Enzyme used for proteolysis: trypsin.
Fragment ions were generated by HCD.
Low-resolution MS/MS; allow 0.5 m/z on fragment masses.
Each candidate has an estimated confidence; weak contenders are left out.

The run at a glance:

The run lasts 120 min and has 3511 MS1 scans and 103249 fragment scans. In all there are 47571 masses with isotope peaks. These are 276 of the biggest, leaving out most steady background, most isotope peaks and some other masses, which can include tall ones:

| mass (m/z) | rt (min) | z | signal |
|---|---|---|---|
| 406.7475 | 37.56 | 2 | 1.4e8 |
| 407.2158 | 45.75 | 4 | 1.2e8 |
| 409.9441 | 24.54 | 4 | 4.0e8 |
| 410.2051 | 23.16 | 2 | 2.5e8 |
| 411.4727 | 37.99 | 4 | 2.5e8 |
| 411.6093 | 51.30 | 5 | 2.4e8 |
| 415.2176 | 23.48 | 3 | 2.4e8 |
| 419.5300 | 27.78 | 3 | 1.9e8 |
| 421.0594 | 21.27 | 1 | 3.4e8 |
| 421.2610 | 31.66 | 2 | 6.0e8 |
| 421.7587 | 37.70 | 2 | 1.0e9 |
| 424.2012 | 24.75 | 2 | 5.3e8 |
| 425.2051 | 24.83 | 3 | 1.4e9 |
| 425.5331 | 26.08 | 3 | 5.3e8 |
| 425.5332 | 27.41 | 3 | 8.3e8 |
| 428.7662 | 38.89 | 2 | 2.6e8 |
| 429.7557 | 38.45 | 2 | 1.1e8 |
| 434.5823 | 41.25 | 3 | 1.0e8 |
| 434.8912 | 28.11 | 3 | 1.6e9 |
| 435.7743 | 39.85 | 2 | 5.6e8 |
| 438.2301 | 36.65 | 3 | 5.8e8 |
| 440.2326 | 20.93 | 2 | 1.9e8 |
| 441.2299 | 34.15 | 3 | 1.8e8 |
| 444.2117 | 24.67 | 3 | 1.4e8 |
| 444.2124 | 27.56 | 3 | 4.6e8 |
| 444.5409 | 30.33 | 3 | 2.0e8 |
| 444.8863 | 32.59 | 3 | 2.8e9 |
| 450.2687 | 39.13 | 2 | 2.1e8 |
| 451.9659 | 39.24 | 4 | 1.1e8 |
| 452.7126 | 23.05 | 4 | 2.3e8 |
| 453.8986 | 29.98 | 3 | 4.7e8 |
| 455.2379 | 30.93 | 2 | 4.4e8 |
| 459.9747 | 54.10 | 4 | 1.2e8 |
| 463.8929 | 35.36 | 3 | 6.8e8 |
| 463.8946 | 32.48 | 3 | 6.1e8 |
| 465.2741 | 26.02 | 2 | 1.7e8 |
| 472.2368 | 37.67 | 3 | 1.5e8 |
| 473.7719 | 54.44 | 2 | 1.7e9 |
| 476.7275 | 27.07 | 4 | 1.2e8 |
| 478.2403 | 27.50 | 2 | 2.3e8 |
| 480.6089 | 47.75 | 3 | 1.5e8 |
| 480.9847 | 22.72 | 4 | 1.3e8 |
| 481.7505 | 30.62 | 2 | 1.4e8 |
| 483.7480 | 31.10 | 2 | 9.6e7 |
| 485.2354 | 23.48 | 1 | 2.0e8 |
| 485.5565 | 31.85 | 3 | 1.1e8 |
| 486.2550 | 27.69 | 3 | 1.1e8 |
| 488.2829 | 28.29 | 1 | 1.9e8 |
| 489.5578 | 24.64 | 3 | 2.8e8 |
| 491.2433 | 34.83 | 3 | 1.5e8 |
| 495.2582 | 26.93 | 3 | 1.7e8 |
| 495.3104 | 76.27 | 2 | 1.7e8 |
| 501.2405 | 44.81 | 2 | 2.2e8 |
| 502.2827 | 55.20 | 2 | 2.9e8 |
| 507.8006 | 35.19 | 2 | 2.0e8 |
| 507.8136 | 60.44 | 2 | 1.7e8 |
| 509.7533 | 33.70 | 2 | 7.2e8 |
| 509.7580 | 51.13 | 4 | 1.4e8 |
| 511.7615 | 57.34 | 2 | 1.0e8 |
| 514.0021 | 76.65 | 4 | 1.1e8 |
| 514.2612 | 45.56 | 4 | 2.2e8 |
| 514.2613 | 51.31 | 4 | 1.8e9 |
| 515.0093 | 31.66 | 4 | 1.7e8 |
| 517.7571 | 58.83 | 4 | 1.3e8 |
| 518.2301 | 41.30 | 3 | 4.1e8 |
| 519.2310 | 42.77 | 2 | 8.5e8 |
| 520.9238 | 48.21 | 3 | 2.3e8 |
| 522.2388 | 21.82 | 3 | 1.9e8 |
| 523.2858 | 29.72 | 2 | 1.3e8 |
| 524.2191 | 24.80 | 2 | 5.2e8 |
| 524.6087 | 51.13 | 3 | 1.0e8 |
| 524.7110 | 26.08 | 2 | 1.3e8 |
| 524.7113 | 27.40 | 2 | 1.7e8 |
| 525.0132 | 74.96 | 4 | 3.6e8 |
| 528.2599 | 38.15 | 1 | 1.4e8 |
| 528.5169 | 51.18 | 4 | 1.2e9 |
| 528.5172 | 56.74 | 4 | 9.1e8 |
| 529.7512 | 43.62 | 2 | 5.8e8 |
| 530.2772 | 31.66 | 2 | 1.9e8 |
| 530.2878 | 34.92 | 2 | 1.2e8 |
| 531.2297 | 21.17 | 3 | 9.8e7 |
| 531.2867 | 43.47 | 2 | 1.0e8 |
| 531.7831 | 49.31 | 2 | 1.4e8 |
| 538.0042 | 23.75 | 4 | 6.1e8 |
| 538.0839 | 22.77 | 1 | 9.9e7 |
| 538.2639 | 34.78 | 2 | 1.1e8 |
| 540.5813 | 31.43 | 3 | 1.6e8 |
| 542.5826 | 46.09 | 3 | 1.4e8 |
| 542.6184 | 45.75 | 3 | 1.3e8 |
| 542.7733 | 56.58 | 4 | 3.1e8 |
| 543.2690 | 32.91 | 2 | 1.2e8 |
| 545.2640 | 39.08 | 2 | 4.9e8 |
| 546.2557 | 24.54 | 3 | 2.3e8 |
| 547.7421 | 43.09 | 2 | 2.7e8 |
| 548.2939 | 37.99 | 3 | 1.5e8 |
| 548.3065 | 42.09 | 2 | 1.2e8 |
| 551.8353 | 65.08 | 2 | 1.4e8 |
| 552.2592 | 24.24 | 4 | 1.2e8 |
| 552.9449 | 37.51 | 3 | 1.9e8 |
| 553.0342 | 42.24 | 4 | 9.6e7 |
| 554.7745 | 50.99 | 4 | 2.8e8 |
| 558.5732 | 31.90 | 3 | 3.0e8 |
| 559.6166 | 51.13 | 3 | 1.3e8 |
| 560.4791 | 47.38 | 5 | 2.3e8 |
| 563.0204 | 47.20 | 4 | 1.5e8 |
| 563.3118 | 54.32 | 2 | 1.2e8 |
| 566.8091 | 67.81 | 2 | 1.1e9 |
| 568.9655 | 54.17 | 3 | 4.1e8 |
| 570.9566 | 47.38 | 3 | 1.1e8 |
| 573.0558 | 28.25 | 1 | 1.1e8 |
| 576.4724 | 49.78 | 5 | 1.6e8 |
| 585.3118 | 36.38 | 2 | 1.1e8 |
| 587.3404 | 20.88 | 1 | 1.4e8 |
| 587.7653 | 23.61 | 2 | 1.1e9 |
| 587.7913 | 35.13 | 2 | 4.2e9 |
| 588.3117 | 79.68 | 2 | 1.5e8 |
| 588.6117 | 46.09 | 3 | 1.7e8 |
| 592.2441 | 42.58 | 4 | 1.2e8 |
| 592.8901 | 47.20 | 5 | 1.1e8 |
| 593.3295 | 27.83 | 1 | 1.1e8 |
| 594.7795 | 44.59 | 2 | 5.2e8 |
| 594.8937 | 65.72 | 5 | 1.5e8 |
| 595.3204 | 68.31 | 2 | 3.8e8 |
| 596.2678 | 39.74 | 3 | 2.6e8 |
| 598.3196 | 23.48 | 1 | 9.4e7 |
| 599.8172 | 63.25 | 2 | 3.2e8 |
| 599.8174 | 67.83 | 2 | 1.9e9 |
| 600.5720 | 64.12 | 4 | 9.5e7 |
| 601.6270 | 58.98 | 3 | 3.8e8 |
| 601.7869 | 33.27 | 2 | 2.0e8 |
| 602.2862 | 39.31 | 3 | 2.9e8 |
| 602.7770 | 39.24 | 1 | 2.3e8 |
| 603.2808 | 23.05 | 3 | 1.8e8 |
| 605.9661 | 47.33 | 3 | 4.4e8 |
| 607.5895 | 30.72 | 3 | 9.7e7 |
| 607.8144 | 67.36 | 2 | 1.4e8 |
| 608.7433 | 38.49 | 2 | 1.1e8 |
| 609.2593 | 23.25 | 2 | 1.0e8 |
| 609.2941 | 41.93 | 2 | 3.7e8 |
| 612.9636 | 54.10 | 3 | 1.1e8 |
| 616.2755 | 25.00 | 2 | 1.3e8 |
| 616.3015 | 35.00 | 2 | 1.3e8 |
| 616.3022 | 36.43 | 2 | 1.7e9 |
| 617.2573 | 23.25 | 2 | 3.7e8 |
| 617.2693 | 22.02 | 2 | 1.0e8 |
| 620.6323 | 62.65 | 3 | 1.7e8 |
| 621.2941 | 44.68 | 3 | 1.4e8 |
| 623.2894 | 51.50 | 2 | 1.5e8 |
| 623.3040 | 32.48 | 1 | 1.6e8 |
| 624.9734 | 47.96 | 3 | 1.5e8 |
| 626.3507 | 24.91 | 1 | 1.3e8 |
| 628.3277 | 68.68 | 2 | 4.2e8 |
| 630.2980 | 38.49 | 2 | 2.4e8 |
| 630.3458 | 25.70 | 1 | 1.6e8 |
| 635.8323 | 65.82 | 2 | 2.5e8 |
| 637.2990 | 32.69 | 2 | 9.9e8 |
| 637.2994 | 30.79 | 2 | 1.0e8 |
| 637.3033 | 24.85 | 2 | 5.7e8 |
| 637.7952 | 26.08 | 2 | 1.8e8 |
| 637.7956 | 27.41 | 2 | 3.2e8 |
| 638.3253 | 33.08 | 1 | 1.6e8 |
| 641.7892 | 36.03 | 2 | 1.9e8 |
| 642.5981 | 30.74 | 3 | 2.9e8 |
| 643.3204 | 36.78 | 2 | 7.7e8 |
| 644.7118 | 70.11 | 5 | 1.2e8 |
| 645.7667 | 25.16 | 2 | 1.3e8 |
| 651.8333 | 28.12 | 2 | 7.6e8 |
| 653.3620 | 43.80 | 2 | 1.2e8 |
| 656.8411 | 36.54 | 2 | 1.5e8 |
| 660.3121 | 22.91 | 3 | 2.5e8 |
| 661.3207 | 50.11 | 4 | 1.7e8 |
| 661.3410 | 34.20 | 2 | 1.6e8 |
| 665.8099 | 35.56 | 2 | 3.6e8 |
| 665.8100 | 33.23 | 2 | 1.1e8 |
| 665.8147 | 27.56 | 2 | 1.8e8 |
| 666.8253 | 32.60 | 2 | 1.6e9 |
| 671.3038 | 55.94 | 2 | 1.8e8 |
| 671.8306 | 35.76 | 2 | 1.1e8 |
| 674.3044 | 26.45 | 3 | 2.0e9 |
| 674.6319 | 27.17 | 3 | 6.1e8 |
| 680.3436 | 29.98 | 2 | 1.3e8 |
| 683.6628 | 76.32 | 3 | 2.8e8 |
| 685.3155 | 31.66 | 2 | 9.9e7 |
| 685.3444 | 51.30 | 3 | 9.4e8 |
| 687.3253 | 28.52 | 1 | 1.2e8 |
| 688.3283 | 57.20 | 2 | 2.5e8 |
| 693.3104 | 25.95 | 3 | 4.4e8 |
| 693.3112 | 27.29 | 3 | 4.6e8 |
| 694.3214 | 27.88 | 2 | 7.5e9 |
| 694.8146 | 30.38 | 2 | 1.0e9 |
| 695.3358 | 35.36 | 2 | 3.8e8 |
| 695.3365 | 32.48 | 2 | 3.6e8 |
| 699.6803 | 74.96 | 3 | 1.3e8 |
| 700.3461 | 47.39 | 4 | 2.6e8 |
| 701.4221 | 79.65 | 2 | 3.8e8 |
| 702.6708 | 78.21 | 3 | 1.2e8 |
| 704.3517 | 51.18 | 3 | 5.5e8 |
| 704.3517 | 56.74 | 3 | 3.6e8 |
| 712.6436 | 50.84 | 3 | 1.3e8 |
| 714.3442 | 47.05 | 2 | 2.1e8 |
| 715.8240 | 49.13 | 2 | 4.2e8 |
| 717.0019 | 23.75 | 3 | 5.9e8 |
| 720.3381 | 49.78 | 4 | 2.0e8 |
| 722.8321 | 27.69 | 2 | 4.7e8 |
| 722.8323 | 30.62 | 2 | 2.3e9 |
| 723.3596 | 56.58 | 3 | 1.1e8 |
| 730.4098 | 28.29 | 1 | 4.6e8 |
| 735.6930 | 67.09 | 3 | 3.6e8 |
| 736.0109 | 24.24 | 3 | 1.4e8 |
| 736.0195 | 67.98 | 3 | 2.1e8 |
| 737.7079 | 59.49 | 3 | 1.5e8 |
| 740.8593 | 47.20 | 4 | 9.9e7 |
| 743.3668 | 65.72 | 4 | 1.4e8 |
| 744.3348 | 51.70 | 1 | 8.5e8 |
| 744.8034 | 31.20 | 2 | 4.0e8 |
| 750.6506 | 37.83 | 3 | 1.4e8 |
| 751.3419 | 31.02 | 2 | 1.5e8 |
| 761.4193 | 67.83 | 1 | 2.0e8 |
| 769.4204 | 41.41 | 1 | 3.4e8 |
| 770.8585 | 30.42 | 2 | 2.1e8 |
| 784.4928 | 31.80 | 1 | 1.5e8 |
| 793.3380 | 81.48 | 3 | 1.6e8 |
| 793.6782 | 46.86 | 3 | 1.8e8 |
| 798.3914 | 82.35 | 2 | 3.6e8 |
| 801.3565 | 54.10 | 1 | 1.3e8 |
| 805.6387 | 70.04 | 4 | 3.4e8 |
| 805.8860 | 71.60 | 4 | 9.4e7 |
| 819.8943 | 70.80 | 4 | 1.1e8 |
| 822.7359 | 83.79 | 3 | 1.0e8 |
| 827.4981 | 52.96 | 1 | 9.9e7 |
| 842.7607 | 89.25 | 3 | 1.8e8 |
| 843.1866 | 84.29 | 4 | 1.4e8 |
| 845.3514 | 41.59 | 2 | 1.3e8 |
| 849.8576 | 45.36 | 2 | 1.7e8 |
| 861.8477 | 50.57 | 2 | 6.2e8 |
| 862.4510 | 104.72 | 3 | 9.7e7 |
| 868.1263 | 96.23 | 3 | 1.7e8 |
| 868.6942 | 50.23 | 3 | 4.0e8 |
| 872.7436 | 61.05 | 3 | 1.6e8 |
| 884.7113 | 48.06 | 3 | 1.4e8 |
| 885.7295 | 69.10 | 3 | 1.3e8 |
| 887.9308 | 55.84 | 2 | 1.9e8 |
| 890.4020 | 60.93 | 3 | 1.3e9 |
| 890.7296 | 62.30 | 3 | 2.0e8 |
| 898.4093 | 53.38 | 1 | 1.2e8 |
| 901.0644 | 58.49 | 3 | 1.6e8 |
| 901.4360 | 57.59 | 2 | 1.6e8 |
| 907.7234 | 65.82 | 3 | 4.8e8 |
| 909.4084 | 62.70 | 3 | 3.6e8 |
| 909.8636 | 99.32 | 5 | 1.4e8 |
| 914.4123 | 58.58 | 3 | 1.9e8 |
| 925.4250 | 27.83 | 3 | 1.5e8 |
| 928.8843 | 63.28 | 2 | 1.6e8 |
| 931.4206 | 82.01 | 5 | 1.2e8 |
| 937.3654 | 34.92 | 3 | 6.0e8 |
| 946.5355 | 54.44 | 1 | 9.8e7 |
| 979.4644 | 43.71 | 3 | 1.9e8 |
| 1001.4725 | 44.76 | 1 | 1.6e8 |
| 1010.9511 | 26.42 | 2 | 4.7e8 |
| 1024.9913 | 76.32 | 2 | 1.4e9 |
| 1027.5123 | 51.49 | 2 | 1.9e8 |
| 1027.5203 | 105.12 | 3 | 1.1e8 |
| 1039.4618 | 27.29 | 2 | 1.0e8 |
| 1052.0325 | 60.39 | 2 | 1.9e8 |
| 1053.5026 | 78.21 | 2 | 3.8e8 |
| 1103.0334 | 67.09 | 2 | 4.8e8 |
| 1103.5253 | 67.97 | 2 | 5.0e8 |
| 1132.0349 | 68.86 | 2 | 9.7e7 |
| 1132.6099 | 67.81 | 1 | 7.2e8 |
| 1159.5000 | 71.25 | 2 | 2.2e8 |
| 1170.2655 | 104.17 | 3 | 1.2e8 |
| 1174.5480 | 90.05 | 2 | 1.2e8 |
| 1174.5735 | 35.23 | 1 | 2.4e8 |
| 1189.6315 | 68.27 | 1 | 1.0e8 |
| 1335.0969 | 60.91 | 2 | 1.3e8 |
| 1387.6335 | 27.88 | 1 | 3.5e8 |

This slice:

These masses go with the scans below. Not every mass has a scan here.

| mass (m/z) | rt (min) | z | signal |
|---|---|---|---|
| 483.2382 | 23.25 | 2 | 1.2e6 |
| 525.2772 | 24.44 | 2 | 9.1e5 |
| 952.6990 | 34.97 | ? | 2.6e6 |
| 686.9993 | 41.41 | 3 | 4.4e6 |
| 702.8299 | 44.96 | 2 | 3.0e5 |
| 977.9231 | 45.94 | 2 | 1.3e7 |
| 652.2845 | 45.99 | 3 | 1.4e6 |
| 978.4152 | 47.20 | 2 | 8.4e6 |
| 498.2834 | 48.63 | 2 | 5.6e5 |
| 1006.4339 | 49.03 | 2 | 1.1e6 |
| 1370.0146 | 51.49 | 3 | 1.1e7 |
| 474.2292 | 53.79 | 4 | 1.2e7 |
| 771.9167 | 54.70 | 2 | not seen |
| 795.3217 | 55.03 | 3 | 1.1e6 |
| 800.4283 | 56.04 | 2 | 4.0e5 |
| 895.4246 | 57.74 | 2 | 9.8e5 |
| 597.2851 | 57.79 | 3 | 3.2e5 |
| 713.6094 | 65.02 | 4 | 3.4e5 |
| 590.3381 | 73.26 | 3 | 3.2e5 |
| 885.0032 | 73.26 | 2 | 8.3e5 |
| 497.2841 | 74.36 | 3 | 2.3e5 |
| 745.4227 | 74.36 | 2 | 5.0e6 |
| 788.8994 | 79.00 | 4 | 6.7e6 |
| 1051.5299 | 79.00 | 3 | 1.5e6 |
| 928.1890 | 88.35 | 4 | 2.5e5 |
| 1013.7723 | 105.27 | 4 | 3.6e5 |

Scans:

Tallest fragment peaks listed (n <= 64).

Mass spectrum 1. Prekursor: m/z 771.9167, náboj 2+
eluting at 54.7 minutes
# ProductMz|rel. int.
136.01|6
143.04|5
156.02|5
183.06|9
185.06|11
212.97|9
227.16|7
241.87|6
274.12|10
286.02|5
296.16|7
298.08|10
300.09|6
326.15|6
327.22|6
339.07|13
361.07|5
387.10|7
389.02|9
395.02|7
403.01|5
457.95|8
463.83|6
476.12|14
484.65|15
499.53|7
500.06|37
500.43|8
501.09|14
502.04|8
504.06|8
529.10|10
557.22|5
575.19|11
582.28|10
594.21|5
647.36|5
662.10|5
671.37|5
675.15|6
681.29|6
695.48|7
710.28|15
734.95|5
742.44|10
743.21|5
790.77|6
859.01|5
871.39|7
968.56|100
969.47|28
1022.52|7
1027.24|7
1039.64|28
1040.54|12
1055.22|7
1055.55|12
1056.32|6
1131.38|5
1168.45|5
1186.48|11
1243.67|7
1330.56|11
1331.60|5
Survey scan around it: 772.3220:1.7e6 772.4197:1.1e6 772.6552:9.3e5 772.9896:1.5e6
Peak identities: 185.06 (a2), 212.97 (b2), 274.12 (y2), 300.09 (b3), 339.07 (b4-H2O), 387.10 (y3), 476.12 (a5), 484.65 (y8++), 504.06 (b5), 557.22 (b6-H2O), 575.19 (b6), 742.44 (y6), 871.39 (y7), 968.56 (y8), 969.47 (y8 isotope), 1022.52 (y9-NH3), 1039.64 (y9), 1040.54 (y9 isotope), 1186.48 (y10), 1243.67 (y11), 1330.56 (y12), 1331.60 (y12 isotope)
Best hit: DPSGFAPEVQKIVR (confidence 99%)

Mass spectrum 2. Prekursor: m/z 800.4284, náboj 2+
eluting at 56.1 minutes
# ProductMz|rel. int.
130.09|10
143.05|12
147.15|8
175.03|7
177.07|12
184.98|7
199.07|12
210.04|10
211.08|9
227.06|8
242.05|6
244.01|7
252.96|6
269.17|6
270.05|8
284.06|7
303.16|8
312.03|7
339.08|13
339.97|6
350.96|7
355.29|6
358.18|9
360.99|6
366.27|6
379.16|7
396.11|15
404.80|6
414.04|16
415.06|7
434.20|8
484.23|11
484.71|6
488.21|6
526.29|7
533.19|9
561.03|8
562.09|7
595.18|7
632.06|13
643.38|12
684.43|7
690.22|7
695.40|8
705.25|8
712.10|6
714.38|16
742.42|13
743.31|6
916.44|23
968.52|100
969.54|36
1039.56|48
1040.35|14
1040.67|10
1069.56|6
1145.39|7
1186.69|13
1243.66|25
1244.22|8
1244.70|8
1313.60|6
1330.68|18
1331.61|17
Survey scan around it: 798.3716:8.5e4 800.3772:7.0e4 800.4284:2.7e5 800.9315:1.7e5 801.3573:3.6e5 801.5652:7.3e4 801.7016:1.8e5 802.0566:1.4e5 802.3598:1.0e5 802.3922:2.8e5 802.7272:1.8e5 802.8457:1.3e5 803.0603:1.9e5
Against scan 1, this peptide measures about 57.02 Da heavier. Shared peaks include scan 1's y6, y8, y8++, y9, y10, y11 and y12. Shifted by that mass: scan 1's b2 to 270.05, b5 to 561.03, b6 to 632.06.
Peak identities: 175.03 (y1), 242.05 (a2), 270.05 (b2), 339.08 (b3-H2O), 396.11 (b4-H2O), 414.04 (b4), 484.71 (y8++), 533.19 (a5), 561.03 (b5), 632.06 (b6), 643.38 (y5), 714.38 (y13++), 742.42 (y6), 743.31 (y6 isotope), 968.52 (y8), 969.54 (y8 isotope), 1039.56 (y9), 1186.69 (y10), 1243.66 (y11), 1313.60 (y12-NH3), 1330.68 (y12), 1331.61 (y12 isotope)
Best hit: (cam)-DPSGFAPEVQKIVR (confidence 50%) or D(cam)PSGFAPEVQKIVR (confidence 25%)
The fragments leave the site open.

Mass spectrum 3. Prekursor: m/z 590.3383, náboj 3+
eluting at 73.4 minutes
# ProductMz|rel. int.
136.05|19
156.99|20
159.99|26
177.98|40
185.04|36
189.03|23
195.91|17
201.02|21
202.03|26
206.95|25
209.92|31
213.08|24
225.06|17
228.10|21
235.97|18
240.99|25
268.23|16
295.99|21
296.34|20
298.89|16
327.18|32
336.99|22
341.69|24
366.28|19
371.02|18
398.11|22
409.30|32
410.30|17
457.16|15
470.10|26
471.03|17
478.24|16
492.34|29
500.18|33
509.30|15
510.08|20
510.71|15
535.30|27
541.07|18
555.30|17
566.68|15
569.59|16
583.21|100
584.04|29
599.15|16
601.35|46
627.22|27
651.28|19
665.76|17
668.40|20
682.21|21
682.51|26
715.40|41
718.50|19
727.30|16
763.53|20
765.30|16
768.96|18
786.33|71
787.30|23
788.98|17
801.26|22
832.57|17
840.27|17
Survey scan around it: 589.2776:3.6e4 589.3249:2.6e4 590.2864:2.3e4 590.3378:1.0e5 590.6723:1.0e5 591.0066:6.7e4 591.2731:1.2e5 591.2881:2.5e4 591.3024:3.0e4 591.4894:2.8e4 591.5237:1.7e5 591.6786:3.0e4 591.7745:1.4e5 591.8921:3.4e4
Peak identities: 371.02 (b3), 470.10 (b4), 492.34 (b9++), 583.21 (b5), 584.04 (b5 isotope), 601.35 (y6), 682.21 (b6), 715.40 (y7), 786.33 (y8), 787.30 (y8 isotope)
Best hit: (carb)-MPVVLVTSLANGNLGIK (confidence 35%)

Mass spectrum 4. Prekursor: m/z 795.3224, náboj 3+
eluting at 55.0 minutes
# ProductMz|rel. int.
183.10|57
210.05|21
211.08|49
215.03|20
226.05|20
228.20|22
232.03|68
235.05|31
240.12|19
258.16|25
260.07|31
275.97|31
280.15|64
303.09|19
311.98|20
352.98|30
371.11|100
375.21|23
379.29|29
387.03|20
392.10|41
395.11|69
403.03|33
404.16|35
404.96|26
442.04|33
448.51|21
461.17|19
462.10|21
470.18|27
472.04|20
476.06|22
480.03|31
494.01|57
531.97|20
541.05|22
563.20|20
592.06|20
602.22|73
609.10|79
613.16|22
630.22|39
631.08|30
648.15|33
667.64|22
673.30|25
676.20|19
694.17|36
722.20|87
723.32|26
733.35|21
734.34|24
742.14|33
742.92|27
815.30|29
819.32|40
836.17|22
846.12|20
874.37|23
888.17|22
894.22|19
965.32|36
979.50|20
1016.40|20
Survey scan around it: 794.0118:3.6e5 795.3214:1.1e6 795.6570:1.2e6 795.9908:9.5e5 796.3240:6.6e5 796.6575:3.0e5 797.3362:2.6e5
Peak identities: 215.03 (y2-NH3), 232.03 (y2), 235.05 (b2), 392.10 (y3), 395.11 (b3), 476.06 (b4-H2O), 494.01 (b4), 602.22 (y5), 609.10 (b5), 673.30 (y6), 676.20 (b11-H2O++), 722.20 (b6), 723.32 (b6 isotope), 815.30 (y8), 836.17 (b7), 965.32 (b8)
Best hit: M(ox)SC(cam)VDINEC(cam)DEAEAAAPLC(cam)VN (confidence 99%)

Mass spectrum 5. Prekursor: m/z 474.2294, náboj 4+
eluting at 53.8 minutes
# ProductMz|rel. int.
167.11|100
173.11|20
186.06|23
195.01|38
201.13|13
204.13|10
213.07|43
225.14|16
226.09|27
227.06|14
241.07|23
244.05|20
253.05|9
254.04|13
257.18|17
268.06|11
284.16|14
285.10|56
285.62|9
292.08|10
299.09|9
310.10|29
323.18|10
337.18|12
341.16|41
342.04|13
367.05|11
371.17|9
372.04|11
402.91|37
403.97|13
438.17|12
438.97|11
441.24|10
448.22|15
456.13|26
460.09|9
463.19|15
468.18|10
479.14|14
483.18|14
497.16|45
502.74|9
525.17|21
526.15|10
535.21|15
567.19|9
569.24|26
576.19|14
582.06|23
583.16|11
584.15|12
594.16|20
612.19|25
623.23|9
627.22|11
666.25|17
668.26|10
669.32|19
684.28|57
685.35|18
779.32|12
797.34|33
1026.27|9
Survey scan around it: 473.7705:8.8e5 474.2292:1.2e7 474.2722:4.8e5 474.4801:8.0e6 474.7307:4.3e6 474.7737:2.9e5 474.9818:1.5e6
Peak identities: 284.16 (y2), 463.19 (b9++), 497.16 (b5-H2O), 612.19 (b6), 627.22 (b12++), 797.34 (b8)
Best hit: SEAQVPQGQEAQVEEHK (confidence 25%) or DGAHHVESLHQAQAEHK (confidence 10%)
More than one peptide fits the precursor and some of the fragments.

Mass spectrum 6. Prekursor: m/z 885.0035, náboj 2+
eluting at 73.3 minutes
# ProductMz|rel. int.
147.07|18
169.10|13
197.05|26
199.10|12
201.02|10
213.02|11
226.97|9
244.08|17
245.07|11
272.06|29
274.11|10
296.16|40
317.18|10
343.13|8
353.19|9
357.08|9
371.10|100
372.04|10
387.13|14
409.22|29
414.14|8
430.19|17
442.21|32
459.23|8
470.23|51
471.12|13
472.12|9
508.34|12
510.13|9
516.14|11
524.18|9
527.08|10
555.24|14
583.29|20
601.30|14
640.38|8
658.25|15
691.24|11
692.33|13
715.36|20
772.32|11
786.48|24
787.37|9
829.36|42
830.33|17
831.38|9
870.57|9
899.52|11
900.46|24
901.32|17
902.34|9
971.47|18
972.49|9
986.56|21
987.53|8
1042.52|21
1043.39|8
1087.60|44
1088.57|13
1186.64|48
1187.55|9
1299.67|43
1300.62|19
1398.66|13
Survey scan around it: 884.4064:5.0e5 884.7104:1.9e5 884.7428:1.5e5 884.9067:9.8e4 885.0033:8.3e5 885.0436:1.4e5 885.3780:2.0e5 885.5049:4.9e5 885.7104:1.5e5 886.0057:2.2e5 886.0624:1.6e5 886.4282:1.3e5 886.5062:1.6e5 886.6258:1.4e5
Peak identities: 147.07 (y1), 244.08 (a2), 272.06 (b2), 317.18 (y3), 343.13 (a3), 353.19 (b3-H2O), 371.10 (b3), 372.04 (b3 isotope), 430.19 (y4), 442.21 (a4), 470.23 (b4), 471.12 (b4 isotope), 555.24 (a5), 583.29 (b5), 601.30 (y6), 715.36 (y7), 786.48 (y8), 787.37 (y8 isotope), 870.57 (b8), 899.52 (y9), 986.56 (y10), 987.53 (y10 isotope), 1087.60 (y11), 1088.57 (y11 isotope), 1186.64 (y12), 1187.55 (y12 isotope), 1299.67 (y13), 1300.62 (y13 isotope), 1398.66 (y14)
Best hit: (carb)-MPVVLVTSLANGNLGIK (confidence 85%)

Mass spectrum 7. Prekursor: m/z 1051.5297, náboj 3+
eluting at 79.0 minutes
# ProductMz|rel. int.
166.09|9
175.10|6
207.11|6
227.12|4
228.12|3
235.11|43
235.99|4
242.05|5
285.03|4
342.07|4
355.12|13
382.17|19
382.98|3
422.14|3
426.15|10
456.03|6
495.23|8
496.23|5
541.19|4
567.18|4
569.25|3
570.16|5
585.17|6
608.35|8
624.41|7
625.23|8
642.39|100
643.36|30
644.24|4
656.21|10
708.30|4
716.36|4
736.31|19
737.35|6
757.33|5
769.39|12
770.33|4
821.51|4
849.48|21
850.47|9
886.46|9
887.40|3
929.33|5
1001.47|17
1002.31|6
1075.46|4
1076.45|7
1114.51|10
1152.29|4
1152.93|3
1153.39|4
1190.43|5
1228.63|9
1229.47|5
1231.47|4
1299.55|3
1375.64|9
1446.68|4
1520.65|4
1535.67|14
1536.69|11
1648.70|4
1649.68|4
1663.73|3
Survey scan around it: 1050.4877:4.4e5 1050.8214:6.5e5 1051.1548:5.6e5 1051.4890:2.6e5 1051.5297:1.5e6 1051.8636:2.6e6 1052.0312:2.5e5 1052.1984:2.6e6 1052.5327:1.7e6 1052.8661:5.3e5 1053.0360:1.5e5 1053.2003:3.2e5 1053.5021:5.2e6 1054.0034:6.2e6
Peak identities: 175.10 (y1), 207.11 (a2), 235.11 (b2), 382.17 (b3), 382.98 (b3 isotope), 495.23 (b4), 608.35 (b5), 624.41 (y6-H2O), 642.39 (y6), 643.36 (y6 isotope), 736.31 (b6), 737.35 (b6 isotope), 757.33 (y7), 821.51 (a7), 849.48 (b7), 850.47 (b7 isotope), 886.46 (y8), 887.40 (y8 isotope), 1001.47 (y9), 1002.31 (y9 isotope), 1075.46 (b9), 1076.45 (b18++), 1114.51 (y10), 1228.63 (y11), 1229.47 (y11 isotope), 1375.64 (y12), 1535.67 (y13), 1536.69 (y13 isotope), 1648.70 (y14), 1649.68 (y14 isotope)
Best hit: PHFIIQIPEKDDAIC(cam)FNIDEDPGTVLR (confidence 99%)

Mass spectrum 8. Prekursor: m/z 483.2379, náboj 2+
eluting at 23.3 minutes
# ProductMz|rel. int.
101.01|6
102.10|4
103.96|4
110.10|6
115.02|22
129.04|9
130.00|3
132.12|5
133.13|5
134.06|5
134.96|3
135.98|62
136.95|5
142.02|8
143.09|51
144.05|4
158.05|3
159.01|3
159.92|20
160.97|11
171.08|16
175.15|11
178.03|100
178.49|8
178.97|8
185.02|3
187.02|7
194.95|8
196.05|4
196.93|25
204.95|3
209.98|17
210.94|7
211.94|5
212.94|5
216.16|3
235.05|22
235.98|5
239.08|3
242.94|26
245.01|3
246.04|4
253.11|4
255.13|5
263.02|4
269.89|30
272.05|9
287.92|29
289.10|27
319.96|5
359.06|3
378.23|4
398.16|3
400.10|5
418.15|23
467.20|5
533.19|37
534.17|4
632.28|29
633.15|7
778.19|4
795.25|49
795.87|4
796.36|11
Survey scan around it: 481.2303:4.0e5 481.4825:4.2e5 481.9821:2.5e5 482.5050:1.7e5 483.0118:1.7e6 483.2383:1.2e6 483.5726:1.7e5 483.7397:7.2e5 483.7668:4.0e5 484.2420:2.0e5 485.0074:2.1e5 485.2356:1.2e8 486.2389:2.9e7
Peak identities: 135.98 (Y immonium), 143.09 (a2), 158.05 (y1-NH3), 171.08 (b2), 175.15 (y1), 272.05 (y2-NH3), 289.10 (y2), 398.16 (y6++), 418.15 (y3), 533.19 (y4), 534.17 (y4 isotope), 632.28 (y5), 633.15 (y5 isotope), 795.25 (y6)
Best hit: AVYVDENR (confidence 99%)

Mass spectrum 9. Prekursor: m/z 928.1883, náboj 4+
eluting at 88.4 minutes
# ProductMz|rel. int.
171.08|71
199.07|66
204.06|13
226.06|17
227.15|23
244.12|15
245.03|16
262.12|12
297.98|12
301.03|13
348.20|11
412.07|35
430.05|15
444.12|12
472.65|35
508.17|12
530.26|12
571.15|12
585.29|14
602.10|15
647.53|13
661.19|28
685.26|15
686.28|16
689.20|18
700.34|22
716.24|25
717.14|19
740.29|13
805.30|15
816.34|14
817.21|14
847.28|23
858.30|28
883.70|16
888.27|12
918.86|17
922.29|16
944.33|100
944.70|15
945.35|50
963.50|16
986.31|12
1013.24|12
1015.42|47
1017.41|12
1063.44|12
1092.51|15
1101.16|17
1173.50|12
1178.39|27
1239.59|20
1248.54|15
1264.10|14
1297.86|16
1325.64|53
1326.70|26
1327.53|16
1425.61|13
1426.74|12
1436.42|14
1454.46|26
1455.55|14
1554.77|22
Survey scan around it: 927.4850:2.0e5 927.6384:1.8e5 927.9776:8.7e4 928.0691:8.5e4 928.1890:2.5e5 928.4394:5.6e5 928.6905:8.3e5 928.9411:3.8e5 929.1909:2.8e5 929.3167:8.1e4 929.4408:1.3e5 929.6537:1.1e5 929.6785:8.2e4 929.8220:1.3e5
Peak identities: 171.08 (a2), 199.07 (b2), 444.12 (y3), 472.65 (y7++), 508.17 (y8++), 661.19 (y5), 847.28 (y6), 944.33 (y7), 986.31 (b9-NH3), 1015.42 (y8), 1063.44 (b19-NH3++ or b19-H2O++), 1178.39 (y9), 1248.54 (y20++), 1297.86 (y21++), 1325.64 (y10), 1326.70 (y10 isotope), 1425.61 (b13-H2O), 1426.74 (b13-H2O isotope), 1454.46 (y11), 1455.55 (y11 isotope), 1554.77 (b14-H2O)
Best hit: VVVAENFDEIVNNEDKDVLIEFYAPWC(cam)GHC(cam)K (confidence 90%)

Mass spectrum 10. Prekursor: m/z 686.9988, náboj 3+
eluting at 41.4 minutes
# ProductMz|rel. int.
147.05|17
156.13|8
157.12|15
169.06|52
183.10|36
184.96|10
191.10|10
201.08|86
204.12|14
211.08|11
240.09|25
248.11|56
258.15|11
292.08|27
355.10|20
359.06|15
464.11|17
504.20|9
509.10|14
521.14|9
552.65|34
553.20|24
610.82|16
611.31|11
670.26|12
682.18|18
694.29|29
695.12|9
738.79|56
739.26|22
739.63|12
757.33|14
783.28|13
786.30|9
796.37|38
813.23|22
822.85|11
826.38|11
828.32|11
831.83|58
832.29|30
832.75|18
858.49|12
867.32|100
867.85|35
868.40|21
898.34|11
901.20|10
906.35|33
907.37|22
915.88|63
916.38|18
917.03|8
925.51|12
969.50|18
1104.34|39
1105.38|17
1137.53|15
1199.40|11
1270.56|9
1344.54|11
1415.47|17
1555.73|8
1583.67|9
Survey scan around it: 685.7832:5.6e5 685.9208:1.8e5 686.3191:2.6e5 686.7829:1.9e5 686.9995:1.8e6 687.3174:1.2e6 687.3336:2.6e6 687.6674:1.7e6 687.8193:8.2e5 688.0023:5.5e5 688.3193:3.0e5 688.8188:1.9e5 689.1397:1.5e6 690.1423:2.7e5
Peak identities: 147.05 (y1), 201.08 (a2), 211.08 (b2-H2O), 248.11 (y2), 359.06 (y3-H2O), 464.11 (y4), 611.31 (y17+++), 682.18 (y12++), 694.29 (y6), 695.12 (y6 isotope), 738.79 (y13++), 783.28 (b8), 796.37 (y14++), 831.83 (y15++), 858.49 (y16-H2O++), 867.32 (y16++), 898.34 (b9), 906.35 (y8), 907.37 (y8 isotope), 915.88 (y17++)
Best hit: EVPAADLSDRVPDTESETK (confidence 99%)

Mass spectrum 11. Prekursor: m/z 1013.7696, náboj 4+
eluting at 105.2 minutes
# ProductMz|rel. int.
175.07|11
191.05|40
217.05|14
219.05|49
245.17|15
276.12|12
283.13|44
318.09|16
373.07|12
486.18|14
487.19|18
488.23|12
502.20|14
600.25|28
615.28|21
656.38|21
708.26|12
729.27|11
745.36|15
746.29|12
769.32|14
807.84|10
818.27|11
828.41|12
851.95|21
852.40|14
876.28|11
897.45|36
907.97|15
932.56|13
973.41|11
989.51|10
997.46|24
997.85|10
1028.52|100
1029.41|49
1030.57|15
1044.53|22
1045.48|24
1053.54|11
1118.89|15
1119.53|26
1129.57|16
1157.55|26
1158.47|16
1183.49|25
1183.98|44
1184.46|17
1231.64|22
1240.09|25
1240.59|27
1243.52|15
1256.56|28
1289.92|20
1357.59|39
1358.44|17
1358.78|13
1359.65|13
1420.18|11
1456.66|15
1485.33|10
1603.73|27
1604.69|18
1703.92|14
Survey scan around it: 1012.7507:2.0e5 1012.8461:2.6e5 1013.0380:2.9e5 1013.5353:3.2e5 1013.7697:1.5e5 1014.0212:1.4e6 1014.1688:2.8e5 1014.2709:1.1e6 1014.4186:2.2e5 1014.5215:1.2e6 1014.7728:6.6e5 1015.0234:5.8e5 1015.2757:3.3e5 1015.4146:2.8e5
Peak identities: 175.07 (y1), 191.05 (a2), 219.05 (b2), 318.09 (b3), 487.19 (b9++), 600.25 (b6), 818.27 (y6), 851.95 (y14++), 973.41 (b9), 989.51 (y24+++), 997.46 (y16++), 1028.52 (y8), 1029.41 (y8 isotope), 1118.89 (y18++), 1183.98 (y19++), 1240.59 (y20++), 1243.52 (y10), 1289.92 (y21++ or b22-H2O++), 1357.59 (y11), 1358.44 (y11 isotope), 1420.18 (y23++), 1456.66 (y12), 1603.73 (y13)
Best hit: AFVPGQPFELQFLVLENEYQVFVNSKPIC(cam)QFAHR (confidence 99%)

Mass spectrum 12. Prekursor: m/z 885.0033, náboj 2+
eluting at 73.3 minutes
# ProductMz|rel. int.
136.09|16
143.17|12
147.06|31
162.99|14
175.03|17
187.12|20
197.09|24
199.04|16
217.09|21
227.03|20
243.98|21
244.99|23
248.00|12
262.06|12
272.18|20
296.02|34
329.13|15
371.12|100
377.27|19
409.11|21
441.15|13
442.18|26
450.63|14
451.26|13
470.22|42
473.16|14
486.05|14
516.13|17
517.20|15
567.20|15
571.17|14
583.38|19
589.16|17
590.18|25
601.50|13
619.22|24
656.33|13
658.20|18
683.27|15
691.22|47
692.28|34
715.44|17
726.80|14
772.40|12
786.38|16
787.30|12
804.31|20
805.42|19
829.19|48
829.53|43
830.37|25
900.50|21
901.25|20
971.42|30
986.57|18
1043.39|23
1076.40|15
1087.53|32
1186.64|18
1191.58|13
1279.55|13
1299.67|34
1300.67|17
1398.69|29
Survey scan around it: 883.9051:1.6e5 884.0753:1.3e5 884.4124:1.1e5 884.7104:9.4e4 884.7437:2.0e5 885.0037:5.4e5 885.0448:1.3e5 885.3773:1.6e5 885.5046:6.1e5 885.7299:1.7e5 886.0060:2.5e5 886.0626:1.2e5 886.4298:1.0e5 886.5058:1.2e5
Same precursor as scan 6 and at about the same time. Recurring here: that scan's b5, y7, y8, y10, y11, y12, y13 and y14.
Peak identities: 147.06 (y1 or a1), 175.03 (b1), 243.98 (a2), 272.18 (b2), 371.12 (b3), 442.18 (a4), 470.22 (b4), 583.38 (b5), 715.44 (y7), 786.38 (y8), 986.57 (y10), 1087.53 (y11), 1186.64 (y12), 1299.67 (y13), 1300.67 (y13 isotope), 1398.69 (y14)
Best hit: (carb)-MPVVLVTSLANGNLGIK (confidence 90%)

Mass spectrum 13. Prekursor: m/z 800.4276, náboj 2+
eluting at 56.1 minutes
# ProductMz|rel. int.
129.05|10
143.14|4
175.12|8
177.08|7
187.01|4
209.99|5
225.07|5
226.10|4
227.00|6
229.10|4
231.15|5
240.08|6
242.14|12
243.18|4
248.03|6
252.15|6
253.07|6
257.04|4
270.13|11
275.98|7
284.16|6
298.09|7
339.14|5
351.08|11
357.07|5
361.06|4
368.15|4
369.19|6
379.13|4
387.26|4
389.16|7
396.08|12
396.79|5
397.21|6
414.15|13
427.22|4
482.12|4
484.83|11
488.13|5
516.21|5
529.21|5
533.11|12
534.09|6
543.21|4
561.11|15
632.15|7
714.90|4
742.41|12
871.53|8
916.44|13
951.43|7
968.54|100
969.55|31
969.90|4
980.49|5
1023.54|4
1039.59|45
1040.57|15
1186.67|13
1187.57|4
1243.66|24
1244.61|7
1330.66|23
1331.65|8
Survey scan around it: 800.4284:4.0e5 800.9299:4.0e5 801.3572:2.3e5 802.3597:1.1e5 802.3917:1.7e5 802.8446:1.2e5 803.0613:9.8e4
Relative to scan 1, this peptide measures about 57.02 Da heavier. Shared peaks include scan 1's y6, y7, y8, y8++, y9, y10, y11 and y12. Shifted by that mass: that scan's b2 to 270.13, b3 to 357.07, b5 to 561.11, b6 to 632.15.
Peak identities: 175.12 (y1), 242.14 (a2), 252.15 (b2-H2O), 253.07 (b2-NH3), 257.04 (y2-NH3), 270.13 (b2), 339.14 (b3-H2O), 357.07 (b3), 369.19 (y3-H2O), 387.26 (y3), 396.08 (b4-H2O), 414.15 (b4), 484.83 (y8++), 533.11 (a5), 543.21 (b5-H2O), 561.11 (b5), 632.15 (b6), 742.41 (y6), 871.53 (y7), 951.43 (y8-NH3), 968.54 (y8), 969.55 (y8 isotope), 1039.59 (y9), 1040.57 (y9 isotope), 1186.67 (y10), 1187.57 (y10 isotope), 1243.66 (y11), 1244.61 (y11 isotope), 1330.66 (y12), 1331.65 (y12 isotope)
Best hit: (cam)-DPSGFAPEVQKIVR (confidence 70%) or D(cam)PSGFAPEVQKIVR (confidence 20%)
The fragments leave the site open.

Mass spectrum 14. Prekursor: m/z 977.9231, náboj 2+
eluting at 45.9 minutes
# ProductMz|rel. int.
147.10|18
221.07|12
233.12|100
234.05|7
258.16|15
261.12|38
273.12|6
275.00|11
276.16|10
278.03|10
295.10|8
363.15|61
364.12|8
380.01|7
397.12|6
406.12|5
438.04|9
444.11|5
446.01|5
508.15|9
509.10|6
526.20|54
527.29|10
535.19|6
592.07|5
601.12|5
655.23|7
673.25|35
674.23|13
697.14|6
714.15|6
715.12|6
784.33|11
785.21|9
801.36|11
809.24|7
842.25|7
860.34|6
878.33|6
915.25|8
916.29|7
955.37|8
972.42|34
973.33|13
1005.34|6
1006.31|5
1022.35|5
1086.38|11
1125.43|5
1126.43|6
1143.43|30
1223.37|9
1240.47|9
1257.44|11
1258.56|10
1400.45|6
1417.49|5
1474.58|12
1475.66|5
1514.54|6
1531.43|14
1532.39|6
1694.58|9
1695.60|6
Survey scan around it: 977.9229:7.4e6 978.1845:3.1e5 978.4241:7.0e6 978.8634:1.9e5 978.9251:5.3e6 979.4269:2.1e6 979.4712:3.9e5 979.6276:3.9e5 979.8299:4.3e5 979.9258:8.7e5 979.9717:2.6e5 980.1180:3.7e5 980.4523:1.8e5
Peak identities: 147.10 (y1), 233.12 (a2), 258.16 (y2-H2O), 261.12 (b2), 276.16 (y2), 363.15 (y3), 364.12 (y3 isotope), 406.12 (b3-H2O), 508.15 (y4-H2O), 526.20 (y4), 527.29 (y4 isotope), 655.23 (y5-H2O), 673.25 (y5), 674.23 (y5 isotope), 784.33 (a7 or y6-NH3), 801.36 (y6), 915.25 (y7), 955.37 (y8-NH3 or a9), 972.42 (y8), 973.33 (y8 isotope), 1022.35 (b10-H2O), 1086.38 (y9), 1125.43 (y10-H2O), 1143.43 (y10), 1240.47 (y11-NH3), 1257.44 (y11), 1258.56 (y11 isotope), 1400.45 (y12-NH3), 1417.49 (y12), 1474.58 (y13), 1475.66 (y13 isotope), 1514.54 (y14-NH3), 1531.43 (y14), 1532.39 (y14 isotope), 1694.58 (y15), 1695.60 (y15 isotope)
Best hit: FIYGGC(cam)NGNGNQFYSEK (confidence 99%)

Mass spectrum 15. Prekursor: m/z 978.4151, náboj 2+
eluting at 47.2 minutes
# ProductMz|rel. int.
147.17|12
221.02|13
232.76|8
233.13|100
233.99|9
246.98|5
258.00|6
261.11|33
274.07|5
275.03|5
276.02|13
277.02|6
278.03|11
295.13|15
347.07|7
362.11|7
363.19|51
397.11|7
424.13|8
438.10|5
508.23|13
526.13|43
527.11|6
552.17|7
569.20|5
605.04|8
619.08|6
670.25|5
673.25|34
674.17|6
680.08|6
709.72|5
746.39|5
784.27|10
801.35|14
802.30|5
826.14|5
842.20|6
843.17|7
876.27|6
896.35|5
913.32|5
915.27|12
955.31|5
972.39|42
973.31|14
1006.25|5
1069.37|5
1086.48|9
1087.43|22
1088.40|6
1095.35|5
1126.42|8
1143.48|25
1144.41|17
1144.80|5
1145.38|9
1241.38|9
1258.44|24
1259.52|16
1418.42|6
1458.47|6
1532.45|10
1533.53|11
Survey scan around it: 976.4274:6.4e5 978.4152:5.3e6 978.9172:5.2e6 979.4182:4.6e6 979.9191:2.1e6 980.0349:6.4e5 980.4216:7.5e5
Compared with scan 14, the neutral mass is about 0.98 Da heavier. Recurring here: that scan's y1, y2, y3, y4, y5, y6, y7 and y8.
Peak identities: 147.17 (y1), 233.13 (a2), 258.00 (y2-H2O), 261.11 (b2), 276.02 (y2), 363.19 (y3), 424.13 (b3), 508.23 (y4-H2O), 526.13 (y4), 527.11 (y4 isotope), 670.25 (a6), 673.25 (y5), 674.17 (y5 isotope), 680.08 (b6-H2O), 709.72 (y12++), 784.27 (a7 or y6-NH3), 801.35 (y6), 802.30 (y6 isotope), 915.27 (y7), 955.31 (y8-NH3), 972.39 (y8), 973.31 (y8 isotope), 1069.37 (y9-H2O), 1087.43 (y9), 1088.40 (y9 isotope), 1126.42 (y10-H2O), 1144.41 (y10), 1241.38 (y11-NH3), 1258.44 (y11), 1259.52 (y11 isotope), 1418.42 (y12), 1458.47 (y13-NH3), 1532.45 (y14), 1533.53 (y14 isotope)
Best hit: FIYGGC(cam)NGN(deam)GNQFYSEK (confidence 60%) or FIYGGC(cam)N(deam)GNGNQFYSEK (confidence 35%)
The fragments leave the site open.

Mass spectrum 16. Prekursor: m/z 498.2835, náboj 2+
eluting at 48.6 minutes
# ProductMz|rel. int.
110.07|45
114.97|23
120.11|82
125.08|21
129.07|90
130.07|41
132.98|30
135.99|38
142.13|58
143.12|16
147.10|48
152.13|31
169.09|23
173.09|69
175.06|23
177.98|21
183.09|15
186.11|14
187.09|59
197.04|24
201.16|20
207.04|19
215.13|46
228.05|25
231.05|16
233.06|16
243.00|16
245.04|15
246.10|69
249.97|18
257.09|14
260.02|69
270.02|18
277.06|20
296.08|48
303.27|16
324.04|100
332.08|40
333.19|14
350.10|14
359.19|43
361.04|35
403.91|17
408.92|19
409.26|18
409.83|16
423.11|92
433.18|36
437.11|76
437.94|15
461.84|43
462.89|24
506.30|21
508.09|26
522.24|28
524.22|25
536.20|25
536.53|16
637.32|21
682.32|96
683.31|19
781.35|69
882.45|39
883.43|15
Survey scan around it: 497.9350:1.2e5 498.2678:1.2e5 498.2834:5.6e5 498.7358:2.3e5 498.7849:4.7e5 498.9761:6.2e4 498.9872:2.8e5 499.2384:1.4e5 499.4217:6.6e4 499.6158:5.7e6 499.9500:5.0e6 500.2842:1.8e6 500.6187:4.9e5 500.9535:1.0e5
Peak identities: 129.07 (y1-H2O), 135.99 (Y immonium), 147.10 (y1), 187.09 (a2), 197.04 (b2-H2O), 215.13 (b2), 228.05 (y2-H2O), 246.10 (y2), 296.08 (b3-H2O), 359.19 (y3), 522.24 (y4), 637.32 (b5), 682.32 (y5), 683.31 (y5 isotope), 781.35 (y6), 882.45 (y7), 883.43 (y7 isotope)
Best hit: LTVC(cam)YIVK (confidence 99%)

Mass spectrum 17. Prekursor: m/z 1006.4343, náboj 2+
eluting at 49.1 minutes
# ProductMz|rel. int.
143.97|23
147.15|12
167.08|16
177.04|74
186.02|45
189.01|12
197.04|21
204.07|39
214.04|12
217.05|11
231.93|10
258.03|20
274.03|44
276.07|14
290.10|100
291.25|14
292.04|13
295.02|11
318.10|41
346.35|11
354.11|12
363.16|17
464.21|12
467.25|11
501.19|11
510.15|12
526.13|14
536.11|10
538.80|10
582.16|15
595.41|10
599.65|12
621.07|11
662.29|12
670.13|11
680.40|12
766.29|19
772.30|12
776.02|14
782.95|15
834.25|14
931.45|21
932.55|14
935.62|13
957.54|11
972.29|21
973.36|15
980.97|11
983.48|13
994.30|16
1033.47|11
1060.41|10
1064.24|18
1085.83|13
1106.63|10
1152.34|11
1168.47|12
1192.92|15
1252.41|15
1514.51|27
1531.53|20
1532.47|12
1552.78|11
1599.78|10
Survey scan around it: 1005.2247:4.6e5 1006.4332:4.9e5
Against scan 14, this peptide measures about 57.02 Da heavier. Recurring here: that scan's y1, y2, y3, y4, y8 and y14. Shifted by that mass: scan 14's b2 to 318.10.
Peak identities: 147.15 (y1), 177.04 (a1), 258.03 (y2-H2O), 276.07 (y2), 290.10 (a2), 318.10 (b2), 363.16 (y3), 510.15 (a4), 526.13 (y4), 766.29 (y14++), 972.29 (y8), 973.36 (y8 isotope), 1514.51 (y14-NH3), 1531.53 (y14), 1532.47 (y14 isotope)
Best hit: (cam)-FIYGGC(cam)NGNGNQFYSEK (confidence 70%)

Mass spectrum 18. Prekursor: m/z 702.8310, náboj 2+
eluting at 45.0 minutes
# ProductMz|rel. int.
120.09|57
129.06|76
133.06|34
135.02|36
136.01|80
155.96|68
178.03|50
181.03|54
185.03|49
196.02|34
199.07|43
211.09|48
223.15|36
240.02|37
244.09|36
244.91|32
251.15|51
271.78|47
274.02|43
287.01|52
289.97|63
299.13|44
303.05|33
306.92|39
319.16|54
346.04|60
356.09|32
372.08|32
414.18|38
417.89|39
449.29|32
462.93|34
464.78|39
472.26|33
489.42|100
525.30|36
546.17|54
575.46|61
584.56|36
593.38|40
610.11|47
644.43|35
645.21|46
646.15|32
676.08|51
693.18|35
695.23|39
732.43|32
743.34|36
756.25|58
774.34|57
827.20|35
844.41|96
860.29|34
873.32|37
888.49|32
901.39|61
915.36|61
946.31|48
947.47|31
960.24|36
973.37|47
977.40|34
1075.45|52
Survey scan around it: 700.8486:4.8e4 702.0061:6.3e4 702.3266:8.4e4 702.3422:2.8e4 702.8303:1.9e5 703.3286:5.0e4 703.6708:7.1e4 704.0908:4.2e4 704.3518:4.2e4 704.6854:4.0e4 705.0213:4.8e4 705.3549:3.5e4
Peak identities: 244.09 (a2), 546.17 (y5), 645.21 (y6), 844.41 (y8), 973.37 (y9 or b8)
Best hit: (carb)-DIC(cam)EAQVNSLGR (confidence 30%)

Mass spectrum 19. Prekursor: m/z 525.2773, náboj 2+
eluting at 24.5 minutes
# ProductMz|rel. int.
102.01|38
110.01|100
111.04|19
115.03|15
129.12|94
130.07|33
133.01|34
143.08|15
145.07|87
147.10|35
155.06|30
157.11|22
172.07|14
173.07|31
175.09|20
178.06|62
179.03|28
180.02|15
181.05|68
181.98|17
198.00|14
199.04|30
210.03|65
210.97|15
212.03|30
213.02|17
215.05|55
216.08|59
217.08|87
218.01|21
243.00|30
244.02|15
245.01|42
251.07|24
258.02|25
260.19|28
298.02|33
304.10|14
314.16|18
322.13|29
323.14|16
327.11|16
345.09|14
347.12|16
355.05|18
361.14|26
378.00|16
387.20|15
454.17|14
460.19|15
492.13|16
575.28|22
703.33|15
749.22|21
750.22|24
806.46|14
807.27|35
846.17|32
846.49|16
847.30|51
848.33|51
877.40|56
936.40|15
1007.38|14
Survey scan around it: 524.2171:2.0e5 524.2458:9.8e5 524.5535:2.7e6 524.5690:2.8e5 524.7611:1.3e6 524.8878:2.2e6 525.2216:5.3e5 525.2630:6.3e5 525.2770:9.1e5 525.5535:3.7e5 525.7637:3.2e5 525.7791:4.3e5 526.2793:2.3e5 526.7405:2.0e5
Peak identities: 129.12 (y1-H2O), 145.07 (a2), 147.10 (y1), 155.06 (b2-H2O), 173.07 (b2), 260.19 (y2 or b3), 347.12 (b4), 361.14 (y3), 460.19 (y4), 575.28 (y5), 703.33 (y6), 877.40 (y8)
Best hit: TASSQDVTLK (confidence 99%)

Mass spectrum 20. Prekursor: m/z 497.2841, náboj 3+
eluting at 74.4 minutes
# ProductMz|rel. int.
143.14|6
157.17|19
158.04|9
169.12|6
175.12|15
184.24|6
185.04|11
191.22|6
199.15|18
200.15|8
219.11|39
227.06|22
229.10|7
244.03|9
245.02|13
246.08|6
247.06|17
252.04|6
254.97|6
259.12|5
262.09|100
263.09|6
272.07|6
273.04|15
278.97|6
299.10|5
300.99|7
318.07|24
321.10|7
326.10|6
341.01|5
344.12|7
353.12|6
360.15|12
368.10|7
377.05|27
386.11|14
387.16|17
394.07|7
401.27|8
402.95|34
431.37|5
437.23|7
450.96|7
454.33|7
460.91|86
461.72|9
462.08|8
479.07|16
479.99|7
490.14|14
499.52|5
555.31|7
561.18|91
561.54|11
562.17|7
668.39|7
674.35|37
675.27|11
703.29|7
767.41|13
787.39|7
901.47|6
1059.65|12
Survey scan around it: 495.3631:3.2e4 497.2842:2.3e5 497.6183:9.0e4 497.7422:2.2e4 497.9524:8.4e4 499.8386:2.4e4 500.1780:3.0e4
Peak identities: 157.17 (y1-H2O), 175.12 (y1), 219.11 (a2), 229.10 (b2-H2O), 244.03 (y2-H2O), 245.02 (y2-NH3), 247.06 (b2), 262.09 (y2), 318.07 (b3), 360.15 (y3-NH3), 377.05 (y3), 394.07 (y7++), 431.37 (b4), 490.14 (y4), 561.18 (y5), 674.35 (y6), 675.27 (y6 isotope), 703.29 (b7), 787.39 (y7), 901.47 (y8), 1059.65 (y10)
Best hit: VFALSANLIAIDSR (confidence 99%)

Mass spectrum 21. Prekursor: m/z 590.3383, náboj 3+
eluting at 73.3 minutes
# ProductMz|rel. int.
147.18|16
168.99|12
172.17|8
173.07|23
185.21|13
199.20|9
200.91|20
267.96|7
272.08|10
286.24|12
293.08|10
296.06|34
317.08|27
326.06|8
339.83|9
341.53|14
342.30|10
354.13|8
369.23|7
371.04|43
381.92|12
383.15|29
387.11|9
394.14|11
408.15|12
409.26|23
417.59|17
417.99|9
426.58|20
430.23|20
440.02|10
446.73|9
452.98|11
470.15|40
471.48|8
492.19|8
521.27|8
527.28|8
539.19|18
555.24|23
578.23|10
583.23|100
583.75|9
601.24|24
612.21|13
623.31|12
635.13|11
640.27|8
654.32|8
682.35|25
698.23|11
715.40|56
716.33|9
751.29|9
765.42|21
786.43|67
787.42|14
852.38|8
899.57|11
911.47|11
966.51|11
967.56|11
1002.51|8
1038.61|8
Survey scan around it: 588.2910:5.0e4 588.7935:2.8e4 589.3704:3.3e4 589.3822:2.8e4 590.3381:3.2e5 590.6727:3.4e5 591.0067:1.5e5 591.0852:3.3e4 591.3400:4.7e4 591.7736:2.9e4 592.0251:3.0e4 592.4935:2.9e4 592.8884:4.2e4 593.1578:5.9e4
The same neutral mass as scan 6, at another charge and at about the same time. Recurring here: that scan's b5, y1, y3, y4, y6, y7, y8 and y9.
Peak identities: 147.18 (y1), 272.08 (b2), 317.08 (y3), 354.13 (b3-NH3), 371.04 (b3), 394.14 (y8++), 430.23 (y4), 470.15 (b4), 492.19 (b9++), 527.28 (y5-NH3), 583.23 (b5), 601.24 (y6), 682.35 (b6), 698.23 (y7-NH3), 715.40 (y7), 716.33 (y7 isotope), 765.42 (b7-H2O), 786.43 (y8), 787.42 (y8 isotope), 852.38 (b8-H2O), 899.57 (y9)
Best hit: (carb)-MPVVLVTSLANGNLGIK (confidence 85%)

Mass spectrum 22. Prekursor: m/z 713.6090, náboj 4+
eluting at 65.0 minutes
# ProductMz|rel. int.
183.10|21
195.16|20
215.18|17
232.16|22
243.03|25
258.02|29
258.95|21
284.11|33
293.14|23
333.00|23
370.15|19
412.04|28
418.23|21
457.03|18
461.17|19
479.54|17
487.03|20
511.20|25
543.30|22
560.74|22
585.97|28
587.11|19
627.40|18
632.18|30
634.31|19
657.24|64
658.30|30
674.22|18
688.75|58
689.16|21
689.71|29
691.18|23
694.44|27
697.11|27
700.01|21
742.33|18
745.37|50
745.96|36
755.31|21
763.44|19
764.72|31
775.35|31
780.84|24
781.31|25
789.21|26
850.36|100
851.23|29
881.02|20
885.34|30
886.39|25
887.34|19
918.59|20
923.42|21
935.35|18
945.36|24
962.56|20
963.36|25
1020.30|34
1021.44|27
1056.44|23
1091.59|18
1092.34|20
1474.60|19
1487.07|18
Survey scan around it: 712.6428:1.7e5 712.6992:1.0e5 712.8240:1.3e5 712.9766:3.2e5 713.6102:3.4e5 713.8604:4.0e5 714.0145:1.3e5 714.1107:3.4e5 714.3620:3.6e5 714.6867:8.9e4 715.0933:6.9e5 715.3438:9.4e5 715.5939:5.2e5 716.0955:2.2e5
Peak identities: 461.17 (b4-H2O), 634.31 (y5), 688.75 (b12++), 691.18 (b6 or b20-H2O+++), 745.37 (b13++), 763.44 (y6), 781.31 (b14++), 850.36 (y7), 851.23 (y7 isotope), 881.02 (b16++), 945.36 (b18++ or y8-H2O), 963.36 (y8), 1020.30 (y9), 1021.44 (y9 isotope), 1091.59 (y10)
Best hit: VNKHPDPTTLC(cam)LIAAEAGLSEEETQK (confidence 99%)

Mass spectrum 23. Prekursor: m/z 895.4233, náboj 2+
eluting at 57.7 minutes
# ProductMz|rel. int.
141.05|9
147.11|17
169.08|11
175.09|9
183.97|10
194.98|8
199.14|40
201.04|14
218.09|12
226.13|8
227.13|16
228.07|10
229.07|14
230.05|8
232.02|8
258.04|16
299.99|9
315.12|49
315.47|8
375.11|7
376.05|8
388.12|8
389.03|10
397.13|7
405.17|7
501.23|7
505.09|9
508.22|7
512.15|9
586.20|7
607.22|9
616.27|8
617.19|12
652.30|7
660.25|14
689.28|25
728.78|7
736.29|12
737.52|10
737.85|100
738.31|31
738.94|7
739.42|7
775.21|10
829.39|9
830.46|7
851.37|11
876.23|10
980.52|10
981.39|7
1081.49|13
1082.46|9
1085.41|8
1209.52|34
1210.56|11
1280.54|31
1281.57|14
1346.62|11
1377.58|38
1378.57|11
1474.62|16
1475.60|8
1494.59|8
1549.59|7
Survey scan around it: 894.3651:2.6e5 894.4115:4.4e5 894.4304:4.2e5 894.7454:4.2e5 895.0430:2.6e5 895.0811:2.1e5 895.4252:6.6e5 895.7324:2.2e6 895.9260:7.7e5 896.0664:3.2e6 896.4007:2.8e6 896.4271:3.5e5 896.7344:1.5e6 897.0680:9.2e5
Peak identities: 175.09 (y1), 508.22 (y4), 607.22 (y5), 689.28 (y13++), 728.78 (y14-H2O++), 736.29 (y6), 737.85 (y14++), 851.37 (y7), 980.52 (y8), 981.39 (y8 isotope), 1081.49 (y9), 1082.46 (y9 isotope), 1209.52 (y11), 1210.56 (y11 isotope), 1280.54 (y12), 1281.57 (y12 isotope), 1377.58 (y13), 1378.57 (y13 isotope), 1474.62 (y14), 1475.60 (y14 isotope)
Best hit: WEPPAGATEDEVLGYR (confidence 99%)

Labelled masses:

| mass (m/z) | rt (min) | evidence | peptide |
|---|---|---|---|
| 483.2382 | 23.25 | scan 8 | AVYVDENR |
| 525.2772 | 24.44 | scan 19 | TASSQDVTLK |
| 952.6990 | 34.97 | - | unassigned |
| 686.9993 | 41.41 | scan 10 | EVPAADLSDRVPDTESETK |
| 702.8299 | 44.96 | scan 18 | (carb)-DIC(cam)EAQVNSLGR (only a guess) |
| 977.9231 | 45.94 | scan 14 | FIYGGC(cam)NGNGNQFYSEK |
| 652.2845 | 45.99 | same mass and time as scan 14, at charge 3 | FIYGGC(cam)NGNGNQFYSEK |
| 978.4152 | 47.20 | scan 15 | FIYGGC(cam)NGN(deam)GNQFYSEK (site uncertain) |
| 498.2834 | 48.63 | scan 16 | LTVC(cam)YIVK |
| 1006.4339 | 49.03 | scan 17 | (cam)-FIYGGC(cam)NGNGNQFYSEK (uncertain) |
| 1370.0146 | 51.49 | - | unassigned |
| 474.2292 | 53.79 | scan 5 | SEAQVPQGQEAQVEEHK (only a guess) |
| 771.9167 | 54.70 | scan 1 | DPSGFAPEVQKIVR |
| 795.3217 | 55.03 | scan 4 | M(ox)SC(cam)VDINEC(cam)DEAEAAAPLC(cam)VN |
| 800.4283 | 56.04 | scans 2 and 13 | (cam)-DPSGFAPEVQKIVR (site uncertain) |
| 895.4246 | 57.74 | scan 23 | WEPPAGATEDEVLGYR |
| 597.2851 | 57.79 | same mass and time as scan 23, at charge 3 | WEPPAGATEDEVLGYR |
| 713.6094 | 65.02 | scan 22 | VNKHPDPTTLC(cam)LIAAEAGLSEEETQK |
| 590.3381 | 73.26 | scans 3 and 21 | (carb)-MPVVLVTSLANGNLGIK |
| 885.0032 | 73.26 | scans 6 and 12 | (carb)-MPVVLVTSLANGNLGIK |
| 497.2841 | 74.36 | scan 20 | VFALSANLIAIDSR |
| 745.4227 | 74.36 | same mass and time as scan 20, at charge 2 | VFALSANLIAIDSR |
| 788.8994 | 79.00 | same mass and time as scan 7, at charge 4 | PHFIIQIPEKDDAIC(cam)FNIDEDPGTVLR |
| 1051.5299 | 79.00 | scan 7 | PHFIIQIPEKDDAIC(cam)FNIDEDPGTVLR |
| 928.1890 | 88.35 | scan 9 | VVVAENFDEIVNNEDKDVLIEFYAPWC(cam)GHC(cam)K |
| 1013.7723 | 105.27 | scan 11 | AFVPGQPFELQFLVLENEYQVFVNSKPIC(cam)QFAHR |